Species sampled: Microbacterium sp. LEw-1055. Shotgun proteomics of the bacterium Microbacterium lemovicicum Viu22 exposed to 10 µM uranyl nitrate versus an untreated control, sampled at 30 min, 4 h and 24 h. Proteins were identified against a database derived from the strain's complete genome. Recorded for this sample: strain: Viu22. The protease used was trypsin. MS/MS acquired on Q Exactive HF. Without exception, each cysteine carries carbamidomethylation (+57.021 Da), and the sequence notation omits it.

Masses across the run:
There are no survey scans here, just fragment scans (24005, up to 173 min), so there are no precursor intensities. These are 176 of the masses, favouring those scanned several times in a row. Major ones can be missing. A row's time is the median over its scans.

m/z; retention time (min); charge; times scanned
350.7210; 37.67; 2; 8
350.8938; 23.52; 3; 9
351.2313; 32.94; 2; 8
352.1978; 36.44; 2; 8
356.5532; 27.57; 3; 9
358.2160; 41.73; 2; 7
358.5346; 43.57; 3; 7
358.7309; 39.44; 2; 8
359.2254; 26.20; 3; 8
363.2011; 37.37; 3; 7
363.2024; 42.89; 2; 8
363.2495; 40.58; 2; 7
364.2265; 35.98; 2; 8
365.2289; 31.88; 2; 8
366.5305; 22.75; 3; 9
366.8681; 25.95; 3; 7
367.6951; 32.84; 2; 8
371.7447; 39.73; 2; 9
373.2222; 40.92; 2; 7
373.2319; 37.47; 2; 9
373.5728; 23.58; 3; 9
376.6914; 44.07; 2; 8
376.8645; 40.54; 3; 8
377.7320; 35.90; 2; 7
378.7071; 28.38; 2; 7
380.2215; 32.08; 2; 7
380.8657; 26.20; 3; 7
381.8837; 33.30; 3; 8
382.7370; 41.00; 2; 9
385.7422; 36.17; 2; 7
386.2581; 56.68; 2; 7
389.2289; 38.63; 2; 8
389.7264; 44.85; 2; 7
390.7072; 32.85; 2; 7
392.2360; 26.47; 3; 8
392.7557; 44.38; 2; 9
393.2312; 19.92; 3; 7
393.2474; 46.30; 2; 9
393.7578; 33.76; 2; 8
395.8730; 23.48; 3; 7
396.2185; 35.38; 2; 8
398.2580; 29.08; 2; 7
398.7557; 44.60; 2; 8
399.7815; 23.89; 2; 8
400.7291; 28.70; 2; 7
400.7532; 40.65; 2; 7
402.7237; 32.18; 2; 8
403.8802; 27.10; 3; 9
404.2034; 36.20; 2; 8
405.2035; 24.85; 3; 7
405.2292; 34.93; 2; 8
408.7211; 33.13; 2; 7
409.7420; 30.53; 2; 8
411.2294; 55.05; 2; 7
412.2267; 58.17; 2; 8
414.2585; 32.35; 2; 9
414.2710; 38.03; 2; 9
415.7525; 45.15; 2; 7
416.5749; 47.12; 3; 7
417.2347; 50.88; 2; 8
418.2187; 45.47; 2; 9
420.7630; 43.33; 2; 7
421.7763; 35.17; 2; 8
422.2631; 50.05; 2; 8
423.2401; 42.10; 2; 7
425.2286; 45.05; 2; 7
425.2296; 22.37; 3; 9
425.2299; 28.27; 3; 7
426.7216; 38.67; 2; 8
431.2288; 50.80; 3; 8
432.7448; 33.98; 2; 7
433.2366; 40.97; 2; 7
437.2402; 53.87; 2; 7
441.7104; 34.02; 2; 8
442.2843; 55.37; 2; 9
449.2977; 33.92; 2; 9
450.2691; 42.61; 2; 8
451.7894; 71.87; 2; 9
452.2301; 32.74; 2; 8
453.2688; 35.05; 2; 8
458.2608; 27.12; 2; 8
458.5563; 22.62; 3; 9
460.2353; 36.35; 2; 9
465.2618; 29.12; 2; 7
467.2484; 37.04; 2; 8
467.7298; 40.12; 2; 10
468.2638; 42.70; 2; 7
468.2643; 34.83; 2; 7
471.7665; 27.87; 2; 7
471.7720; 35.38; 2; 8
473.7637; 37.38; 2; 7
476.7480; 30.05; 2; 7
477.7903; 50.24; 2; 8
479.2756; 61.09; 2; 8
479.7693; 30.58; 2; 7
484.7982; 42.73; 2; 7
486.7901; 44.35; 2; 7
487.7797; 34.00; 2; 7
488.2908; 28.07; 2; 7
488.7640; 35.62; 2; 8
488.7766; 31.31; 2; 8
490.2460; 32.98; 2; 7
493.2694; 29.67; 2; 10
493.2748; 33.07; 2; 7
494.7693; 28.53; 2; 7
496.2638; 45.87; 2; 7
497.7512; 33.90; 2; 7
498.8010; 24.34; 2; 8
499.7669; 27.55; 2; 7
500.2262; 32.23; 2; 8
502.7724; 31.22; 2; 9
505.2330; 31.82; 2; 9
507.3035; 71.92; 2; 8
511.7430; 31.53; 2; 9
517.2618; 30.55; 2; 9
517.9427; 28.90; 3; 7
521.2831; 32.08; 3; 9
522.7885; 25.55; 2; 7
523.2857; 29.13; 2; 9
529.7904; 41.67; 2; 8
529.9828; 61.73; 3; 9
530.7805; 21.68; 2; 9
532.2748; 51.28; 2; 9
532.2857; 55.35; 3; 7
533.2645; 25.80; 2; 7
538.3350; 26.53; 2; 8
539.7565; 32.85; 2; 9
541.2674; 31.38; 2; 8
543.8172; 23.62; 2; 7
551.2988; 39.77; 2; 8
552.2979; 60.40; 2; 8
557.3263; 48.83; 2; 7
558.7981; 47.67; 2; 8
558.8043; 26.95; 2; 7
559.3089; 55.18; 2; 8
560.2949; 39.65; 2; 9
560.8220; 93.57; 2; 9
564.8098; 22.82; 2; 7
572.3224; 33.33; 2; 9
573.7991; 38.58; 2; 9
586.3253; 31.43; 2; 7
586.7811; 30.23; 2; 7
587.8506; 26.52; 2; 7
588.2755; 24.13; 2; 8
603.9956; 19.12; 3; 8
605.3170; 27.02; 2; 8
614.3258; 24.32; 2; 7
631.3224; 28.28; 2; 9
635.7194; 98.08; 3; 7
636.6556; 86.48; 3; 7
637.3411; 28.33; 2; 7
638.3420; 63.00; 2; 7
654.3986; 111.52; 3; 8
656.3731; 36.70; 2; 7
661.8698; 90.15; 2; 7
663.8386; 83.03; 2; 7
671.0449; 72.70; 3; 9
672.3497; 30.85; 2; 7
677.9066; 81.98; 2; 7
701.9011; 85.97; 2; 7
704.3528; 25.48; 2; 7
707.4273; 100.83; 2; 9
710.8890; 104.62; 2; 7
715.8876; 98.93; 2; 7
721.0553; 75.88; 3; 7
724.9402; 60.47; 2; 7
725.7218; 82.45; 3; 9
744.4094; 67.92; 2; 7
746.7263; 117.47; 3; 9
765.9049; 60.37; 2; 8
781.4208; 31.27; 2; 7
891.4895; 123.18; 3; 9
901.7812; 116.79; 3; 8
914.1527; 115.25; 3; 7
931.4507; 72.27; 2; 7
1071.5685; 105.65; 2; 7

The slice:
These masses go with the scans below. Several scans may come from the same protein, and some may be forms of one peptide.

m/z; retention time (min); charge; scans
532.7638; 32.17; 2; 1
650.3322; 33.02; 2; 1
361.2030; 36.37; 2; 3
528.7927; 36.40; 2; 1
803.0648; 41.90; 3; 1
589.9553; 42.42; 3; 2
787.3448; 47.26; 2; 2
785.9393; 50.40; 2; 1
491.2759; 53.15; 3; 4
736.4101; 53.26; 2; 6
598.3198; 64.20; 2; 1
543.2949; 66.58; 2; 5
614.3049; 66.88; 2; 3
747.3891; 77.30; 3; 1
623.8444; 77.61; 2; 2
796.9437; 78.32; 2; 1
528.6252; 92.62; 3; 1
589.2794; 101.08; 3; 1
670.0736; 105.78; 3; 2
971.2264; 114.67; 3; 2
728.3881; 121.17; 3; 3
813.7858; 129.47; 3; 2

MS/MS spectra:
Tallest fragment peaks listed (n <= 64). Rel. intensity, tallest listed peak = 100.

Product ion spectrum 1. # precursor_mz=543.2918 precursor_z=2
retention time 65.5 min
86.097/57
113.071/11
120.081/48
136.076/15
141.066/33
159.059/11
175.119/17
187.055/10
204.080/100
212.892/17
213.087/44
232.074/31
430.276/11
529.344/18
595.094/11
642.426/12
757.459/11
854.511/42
Peak identities: 175.12: y1 +R, 430.28: y4 +AAL, 529.34: y5 +V, 642.43: y6 +I, 757.46: y7 +D, 854.51: y8 +P, 232.07: b2 +CA, 204.08: a2, 213.09: int PD, 86.10: imm L/I
What it could be:
1. CAPDIVAALR, 99%

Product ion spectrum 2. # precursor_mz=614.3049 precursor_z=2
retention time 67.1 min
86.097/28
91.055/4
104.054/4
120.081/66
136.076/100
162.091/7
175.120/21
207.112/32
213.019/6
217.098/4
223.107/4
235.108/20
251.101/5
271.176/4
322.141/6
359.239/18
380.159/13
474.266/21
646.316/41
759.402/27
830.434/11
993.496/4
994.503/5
Peak identities: 175.12: y1 +R, 359.24: y3 +AI, 474.27: y4 +D, 646.32: y6 +GD, 759.40: y7 +L, 830.43: y8 +A, 993.50: y9 +Y, 235.11: b2 +FS, 271.18: y2-NH3, 217.10: b2-H2O, 380.16: b3-H2O, 207.11: a2, 223.11: int SY-CO, 251.10: int SY, 322.14: int SYA, 86.10: imm L/I, 120.08: imm F, 136.08: imm Y
What it could be:
1. FSYALGDDAIR, 99%

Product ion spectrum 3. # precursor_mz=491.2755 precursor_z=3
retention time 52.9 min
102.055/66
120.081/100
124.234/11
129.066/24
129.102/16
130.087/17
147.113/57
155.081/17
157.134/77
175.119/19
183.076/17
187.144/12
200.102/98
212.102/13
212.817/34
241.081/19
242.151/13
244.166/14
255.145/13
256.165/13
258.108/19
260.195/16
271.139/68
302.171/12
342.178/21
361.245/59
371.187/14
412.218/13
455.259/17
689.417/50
Peak identities: 147.11: y1 +K, 260.20: y2 +L, 361.25: y3 +T, 689.42: y7, 200.10: b2 +AQ, 271.14: b3 +A, 342.18: b4 +A, 455.26: b5 +L, 129.10: y1-H2O, 130.09: y1-NH3, 183.08: b2-NH3, 129.07: int AG, 242.15: int LQ, 256.17: int AAL, 258.11: int QE, 302.17: int TVT, 102.06: imm E
What it could be:
1. AQAALQEAGATVTLK, 99%

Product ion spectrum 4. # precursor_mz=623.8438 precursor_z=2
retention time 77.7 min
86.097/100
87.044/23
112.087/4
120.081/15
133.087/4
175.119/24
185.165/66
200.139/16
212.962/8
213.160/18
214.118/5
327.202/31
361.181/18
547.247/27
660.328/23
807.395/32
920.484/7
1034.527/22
Peak identities: 175.12: y1 +R, 361.18: y3 +GE, 547.25: y5 +GE, 660.33: y6 +L, 807.40: y7 +F, 920.48: y8 +L, 1034.53: y9 +N, 213.16: b2 +IV, 327.20: b3 +N, 185.17: a2, 214.12: int VN, 86.10: imm L/I, 112.09: imm R-NH3, 120.08: imm F
What it could be:
1. IVNLFLGEGER, 99%

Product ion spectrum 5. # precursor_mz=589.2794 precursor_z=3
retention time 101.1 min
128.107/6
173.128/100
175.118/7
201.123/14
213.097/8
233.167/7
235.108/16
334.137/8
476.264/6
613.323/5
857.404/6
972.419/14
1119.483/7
Peak identities: 175.12: y1 +R, 476.26: y4 +AMV, 613.32: y5 +H, 972.42: y8 +DDE, 1119.48: y9 +F, 201.12: b2 +SL, 173.13: a2, 334.14: int ADF
What it could be:
1. SLADFLFDDEHAMVR, 99%

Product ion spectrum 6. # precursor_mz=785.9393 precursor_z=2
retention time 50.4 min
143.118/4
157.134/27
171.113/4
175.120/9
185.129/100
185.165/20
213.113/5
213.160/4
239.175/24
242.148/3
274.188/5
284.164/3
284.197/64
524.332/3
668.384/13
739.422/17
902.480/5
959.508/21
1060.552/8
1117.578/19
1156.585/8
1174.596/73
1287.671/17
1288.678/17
Peak identities: 175.12: y1 +R, 274.19: y2 +V, 524.33: y4 +HI, 668.38: y6 +GS, 739.42: y7 +A, 902.48: y8 +Y, 959.51: y9 +G, 1060.55: y10 +T, 1117.58: y11 +G, 1174.60: y12 +G, 185.13: b2 +IA, 284.20: b3 +V, 1156.59: y12-H2O, 157.13: a2, 143.12: int AV-CO, 171.11: int AV, 185.17: int VI-CO, 213.16: int VI
What it could be:
1. IAVIGGTGYAGSHIVR, 99%

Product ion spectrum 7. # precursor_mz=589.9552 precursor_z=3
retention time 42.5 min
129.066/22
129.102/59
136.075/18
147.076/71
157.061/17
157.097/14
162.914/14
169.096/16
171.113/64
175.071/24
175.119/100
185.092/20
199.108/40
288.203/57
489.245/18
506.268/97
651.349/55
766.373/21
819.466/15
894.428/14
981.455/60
Peak identities: 175.12: y1 +R, 506.27: y4 +PAY, 819.47: y7 +VTL, 175.07: b2 +SS, 489.25: y4-NH3, 157.06: b2-H2O, 147.08: a2, 169.10: int PA, 136.08: imm Y
What it could be:
1. SSDTETRGDVTLPAYR, 75%

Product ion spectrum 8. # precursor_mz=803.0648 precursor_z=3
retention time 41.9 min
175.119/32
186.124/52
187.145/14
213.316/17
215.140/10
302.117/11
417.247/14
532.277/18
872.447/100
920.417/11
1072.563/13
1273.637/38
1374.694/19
Peak identities: 175.12: y1 +R, 417.25: y3 +IE, 532.28: y4 +D, 872.45: y7 +PKD, 1072.56: y9 +SL, 1273.64: y12 +GGS, 1374.69: y13 +T, 920.42: b9, 186.12: int GK, 187.15: int TI-CO, 215.14: int TI
What it could be:
1. GTGKEQSMTITGGSSLPKDDIER, 90%

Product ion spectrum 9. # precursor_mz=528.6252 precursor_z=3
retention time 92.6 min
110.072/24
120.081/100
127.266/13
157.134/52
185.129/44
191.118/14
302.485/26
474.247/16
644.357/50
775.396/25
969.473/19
Peak identities: 474.25: y4, 644.36: y6 +GL, 775.40: y7 +M, 969.47: y9 +GH, 185.13: b2 +IA, 157.13: a2, 110.07: imm H, 120.08: imm F
What it could be:
1. IAFLGLGHMGLPMAR, 90%

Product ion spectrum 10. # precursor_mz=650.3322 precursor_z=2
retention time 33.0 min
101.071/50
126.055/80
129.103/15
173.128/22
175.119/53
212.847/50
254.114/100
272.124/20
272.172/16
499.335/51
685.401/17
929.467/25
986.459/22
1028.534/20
Peak identities: 175.12: y1 +R, 272.17: y2 +P, 499.34: y4 +VK, 685.40: y6 +AD, 929.47: y8 +DE, 1028.53: y9 +V, 272.12: b2 +[Acetyl]-TQ, 254.11: b2-H2O, 101.07: imm Q
What it could be:
1. [Acetyl]-TQVDEADVKPR, 99%

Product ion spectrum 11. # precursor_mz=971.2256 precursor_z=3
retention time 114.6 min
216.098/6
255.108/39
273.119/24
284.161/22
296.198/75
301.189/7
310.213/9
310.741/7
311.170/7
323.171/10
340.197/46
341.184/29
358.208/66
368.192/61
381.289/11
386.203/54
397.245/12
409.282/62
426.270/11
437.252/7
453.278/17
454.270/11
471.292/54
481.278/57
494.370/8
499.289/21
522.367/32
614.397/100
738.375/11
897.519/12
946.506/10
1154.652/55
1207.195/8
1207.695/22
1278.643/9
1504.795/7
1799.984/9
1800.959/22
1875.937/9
Peak identities: 614.40: y5, 897.52: y8 +PAD, 1154.65: y10 +TR, 946.51: y17++, 1207.20: y22++, 216.10: b3 +GGT, 273.12: b4 +G, 386.20: b5 +I, 499.29: b6 +L, 255.11: b4-H2O, 368.19: b5-H2O, 481.28: b6-H2O, 358.21: a5, 471.29: a6, 284.16: int PVS, 296.20: int PVV, 310.21: int LPV, 397.25: int LPVS, 409.28: int LPVV, 522.37: int PVVLL, 1207.70: y22++ 13C
What it could be:
1. GGTGILPVVLLPVSPELDTRPADLQVVR, 90%

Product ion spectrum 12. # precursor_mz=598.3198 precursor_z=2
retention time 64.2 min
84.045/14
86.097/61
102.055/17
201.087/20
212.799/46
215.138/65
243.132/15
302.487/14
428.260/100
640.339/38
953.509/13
Peak identities: 428.26: y4, 640.34: y6 +PD, 953.51: y9 +AEL, 243.13: b2 +EI, 102.06: a1, 215.14: a2, 201.09: int AE, 84.05: imm E-H2O, 86.10: imm L/I
What it could be:
1. EIAELPDPVGR, 90%

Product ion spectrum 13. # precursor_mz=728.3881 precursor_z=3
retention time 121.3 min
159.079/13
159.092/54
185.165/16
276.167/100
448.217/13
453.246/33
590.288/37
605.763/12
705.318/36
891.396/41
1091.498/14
Peak identities: 276.17: y2 +TR, 448.22: y4 +GD, 590.29: y6 +AA, 705.32: y7 +D, 891.40: y8 +W, 1091.50: y10 +SI, 185.17: a2, 453.25: int PGAGAV, 159.09: imm W
What it could be:
1. VIPGAGAVVGSALSIWDAAGDTR, 90%

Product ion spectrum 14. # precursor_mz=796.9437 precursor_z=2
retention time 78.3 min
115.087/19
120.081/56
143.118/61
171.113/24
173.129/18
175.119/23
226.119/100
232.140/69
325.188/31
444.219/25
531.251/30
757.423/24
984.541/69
Peak identities: 175.12: y1 +R, 232.14: y2 +G, 444.22: y4 +PD, 531.25: y5 +S, 757.42: y7 +LL, 984.54: y10 +GAV, 171.11: b2 +GI, 143.12: a2, 226.12: int PQ, 325.19: int INP
What it could be:
1. GINPQVGAVLLSPDGR, 90%

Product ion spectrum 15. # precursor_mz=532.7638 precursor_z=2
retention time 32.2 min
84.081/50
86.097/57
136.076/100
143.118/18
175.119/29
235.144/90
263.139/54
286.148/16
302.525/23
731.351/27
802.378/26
Peak identities: 175.12: y1 +R, 731.35: y6, 802.38: y7 +A, 263.14: b2 +VY, 235.14: a2, 136.08: imm Y
What it could be:
1. VYAPCEAVR, 90%

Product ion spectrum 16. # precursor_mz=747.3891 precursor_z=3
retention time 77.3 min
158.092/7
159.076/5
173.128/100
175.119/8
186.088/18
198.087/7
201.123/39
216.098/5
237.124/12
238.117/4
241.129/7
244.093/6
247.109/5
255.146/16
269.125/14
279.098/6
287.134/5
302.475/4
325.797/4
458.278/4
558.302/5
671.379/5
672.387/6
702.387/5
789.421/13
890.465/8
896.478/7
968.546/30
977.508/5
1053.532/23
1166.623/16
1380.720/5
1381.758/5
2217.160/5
Peak identities: 175.12: y1 +R, 558.30: y5, 671.38: y6 +L, 968.55: y9 +PTV, 977.51: y16++, 186.09: b3 +AGG, 287.13: b4 +T, 255.15: y2-NH3, 269.13: b4-H2O, 158.09: a3, 198.09: int GGT-H2O, 216.10: int GGT
What it could be:
1. AGGTYDQLFYRPTVLANTPR, 90%
Looks chimeric with: SLANSSDIATLIYTSGSTGRPK (3+, m/z 747.06): 201.12: b2, 702.39: y7, 789.42: y8, 890.47: y9, 1053.53: y10

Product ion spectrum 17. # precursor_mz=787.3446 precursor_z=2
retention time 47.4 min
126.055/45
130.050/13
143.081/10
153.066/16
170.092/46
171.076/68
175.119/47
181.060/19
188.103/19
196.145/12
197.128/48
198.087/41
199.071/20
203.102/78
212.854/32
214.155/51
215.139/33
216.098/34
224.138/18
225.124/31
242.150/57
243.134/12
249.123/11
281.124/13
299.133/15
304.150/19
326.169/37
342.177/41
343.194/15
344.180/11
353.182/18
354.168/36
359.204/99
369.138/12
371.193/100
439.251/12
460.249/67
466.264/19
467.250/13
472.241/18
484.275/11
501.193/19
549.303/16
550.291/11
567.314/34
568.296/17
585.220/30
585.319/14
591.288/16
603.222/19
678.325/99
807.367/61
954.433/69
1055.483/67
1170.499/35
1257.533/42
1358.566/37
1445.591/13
Peak identities: 175.12: y1 +R, 359.20: y3 +PS, 460.25: y4 +T, 591.29: y5 +M, 678.33: y6 +S, 807.37: y7 +E, 954.43: y8 +F, 1055.48: y9 +T, 1170.50: y10 +D, 1257.53: y11 +S, 1358.57: y12 +T, 216.10: b2 +QS, 342.18: y3-NH3, 198.09: b2-H2O, 199.07: b2-NH3, 299.13: b3-H2O, 501.19: b5-H2O, 603.22: b6-NH3, 188.10: a2, 249.12: int TF
What it could be:
1. QSTSDTFESMTPSR, 99%

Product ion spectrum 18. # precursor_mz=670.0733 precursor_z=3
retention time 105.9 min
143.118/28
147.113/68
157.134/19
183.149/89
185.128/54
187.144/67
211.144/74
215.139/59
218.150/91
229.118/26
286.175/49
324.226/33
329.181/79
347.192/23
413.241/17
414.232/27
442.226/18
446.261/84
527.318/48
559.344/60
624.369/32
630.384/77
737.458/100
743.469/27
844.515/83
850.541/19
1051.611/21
Peak identities: 147.11: y1 +K, 218.15: y2 +A, 347.19: y3 +E, 446.26: y4 +V, 559.34: y5 +L, 630.38: y6 +A, 743.47: y7 +L, 844.52: y8 +T, 414.23: b4, 527.32: b5 +I, 624.37: b6 +P, 737.46: b7 +L, 850.54: b8 +I, 1051.61: b11 +GSG, 329.18: y3-H2O, 157.13: int LA-CO, 183.15: int IP-CO, 185.13: int LA, 187.14: int LT-CO, 211.14: int IP, 215.14: int LT, 229.12: int DI, 286.18: int TLA, 324.23: int IPL, 413.24: int ALVE
What it could be:
1. LKGDIPLIGSGLTLALVEAK, 99%

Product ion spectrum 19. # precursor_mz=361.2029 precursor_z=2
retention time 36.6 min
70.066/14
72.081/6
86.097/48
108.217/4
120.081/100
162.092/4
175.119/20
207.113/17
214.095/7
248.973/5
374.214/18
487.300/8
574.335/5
Peak identities: 175.12: y1 +R, 374.21: y4 +GAA, 487.30: y5 +L, 574.34: y6 +S, 207.11: a2, 86.10: imm L/I, 120.08: imm F
What it could be:
1. FSLGAAR, 99%

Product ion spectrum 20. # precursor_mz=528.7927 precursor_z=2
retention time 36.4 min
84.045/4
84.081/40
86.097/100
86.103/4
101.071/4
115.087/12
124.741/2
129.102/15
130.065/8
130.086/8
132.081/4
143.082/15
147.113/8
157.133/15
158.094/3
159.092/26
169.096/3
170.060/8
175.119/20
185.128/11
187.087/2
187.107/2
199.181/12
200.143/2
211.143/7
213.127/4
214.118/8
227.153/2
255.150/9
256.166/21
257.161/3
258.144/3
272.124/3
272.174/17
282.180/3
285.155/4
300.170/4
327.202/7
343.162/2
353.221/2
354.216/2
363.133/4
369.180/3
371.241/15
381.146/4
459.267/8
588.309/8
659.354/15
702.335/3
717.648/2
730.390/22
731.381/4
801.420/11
Peak identities: 175.12: y1 +R, 459.27: y5, 588.31: y6 +E, 659.35: y7 +A, 730.39: y8 +A, 801.42: y9 +A, 143.08: b2 +AA, 256.17: b3 +L, 327.20: b4 +A, 158.09: y1-NH3, 300.17: y3-NH3, 115.09: a2, 157.13: int AL-CO, 185.13: int AL, 214.12: int AAA, 272.12: int AAE, 285.16: int AAAA, 343.16: int AAAE, 84.05: imm E-H2O, 86.10: imm L/I
What it could be:
1. AALAAAEAAAAR, 99%

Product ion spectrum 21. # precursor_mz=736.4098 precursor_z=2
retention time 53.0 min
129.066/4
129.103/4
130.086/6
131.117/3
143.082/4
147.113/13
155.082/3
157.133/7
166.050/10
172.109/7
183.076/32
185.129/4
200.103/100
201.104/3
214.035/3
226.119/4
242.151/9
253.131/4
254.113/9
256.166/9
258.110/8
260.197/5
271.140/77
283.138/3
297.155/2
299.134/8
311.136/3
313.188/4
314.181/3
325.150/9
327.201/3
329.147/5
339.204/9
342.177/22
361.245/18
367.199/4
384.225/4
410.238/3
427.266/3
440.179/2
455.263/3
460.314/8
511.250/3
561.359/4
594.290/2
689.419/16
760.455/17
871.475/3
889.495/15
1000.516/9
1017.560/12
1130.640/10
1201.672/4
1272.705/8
The same neutral mass as scan 3, at another charge and at about the same time. Recurring here: scan 3's b2, b3, b4, b5, y1, y2, y3 and y7.
Peak identities: 147.11: y1 +K, 260.20: y2 +L, 361.25: y3 +T, 460.31: y4 +V, 561.36: y5 +T, 689.42: y7 +GA, 760.46: y8 +A, 889.50: y9 +E, 1017.56: y10 +Q, 1130.64: y11 +L, 1201.67: y12 +A, 1272.71: y13 +A, 200.10: b2 +AQ, 271.14: b3 +A, 342.18: b4 +A, 455.26: b5 +L, 129.10: y1-H2O, 130.09: y1-NH3, 183.08: b2-NH3, 253.13: b3-H2O, 254.11: b3-NH3, 325.15: b4-NH3, 172.11: a2, 314.18: a4, 427.27: a5, 129.07: int AG, 143.08: int AA, 157.13: int AL-CO, 185.13: int AL, 242.15: int LQ, 256.17: int AAL, 258.11: int QE, 311.14: int QEA-H2O, 313.19: int ALQ, 329.15: int QEA, 384.23: int QAAL, 201.10: b2 13C
What it could be:
1. AQAALQEAGATVTLK, 99%

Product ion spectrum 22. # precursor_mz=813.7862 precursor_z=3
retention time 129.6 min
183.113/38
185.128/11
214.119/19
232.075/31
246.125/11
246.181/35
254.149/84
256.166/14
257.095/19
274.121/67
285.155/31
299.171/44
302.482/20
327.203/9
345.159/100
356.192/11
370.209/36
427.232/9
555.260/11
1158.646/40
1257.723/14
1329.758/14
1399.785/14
Peak identities: 246.18: y2 +VK, 1158.65: y11, 1257.72: y12 +V, 1399.79: y14 +AA, 274.12: b2 +LC, 345.16: b3 +A, 555.26: b5-NH3, 246.13: a2, 185.13: int AL, 214.12: int AAA, 232.08: int CA, 256.17: int AIA, 285.16: int AAAA, 299.17: int ALN, 327.20: int AIAA, 370.21: int ALNA
What it could be:
1. LCALNAIAAAAAAVGDVDRLTGVVK, 90%

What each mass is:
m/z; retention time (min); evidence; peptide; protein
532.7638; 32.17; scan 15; VYAPCEAVR; -
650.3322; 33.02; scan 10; [Acetyl]-TQVDEADVKPR; -
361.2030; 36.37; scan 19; FSLGAAR; -
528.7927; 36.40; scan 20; AALAAAEAAAAR; -
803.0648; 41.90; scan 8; GTGKEQSMTITGGSSLPKDDIER; -
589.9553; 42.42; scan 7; SSDTETRGDVTLPAYR (uncertain); -
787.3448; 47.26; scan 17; QSTSDTFESMTPSR; -
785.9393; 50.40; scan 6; IAVIGGTGYAGSHIVR; -
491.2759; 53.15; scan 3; AQAALQEAGATVTLK; -
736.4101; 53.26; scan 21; AQAALQEAGATVTLK; -
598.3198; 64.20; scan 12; EIAELPDPVGR; -
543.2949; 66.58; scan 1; CAPDIVAALR; -
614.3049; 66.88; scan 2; FSYALGDDAIR; -
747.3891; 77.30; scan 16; AGGTYDQLFYRPTVLANTPR; -
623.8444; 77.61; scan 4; IVNLFLGEGER; -
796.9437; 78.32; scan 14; GINPQVGAVLLSPDGR; -
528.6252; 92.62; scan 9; IAFLGLGHMGLPMAR; -
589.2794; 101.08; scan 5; SLADFLFDDEHAMVR; ATP-dependent chaperone ClpB (A0A2T7WW17)
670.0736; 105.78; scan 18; LKGDIPLIGSGLTLALVEAK; -
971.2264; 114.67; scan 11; GGTGILPVVLLPVSPELDTRPADLQVVR; -
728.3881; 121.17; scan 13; VIPGAGAVVGSALSIWDAAGDTR; -
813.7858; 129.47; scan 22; LCALNAIAAAAAAVGDVDRLTGVVK; -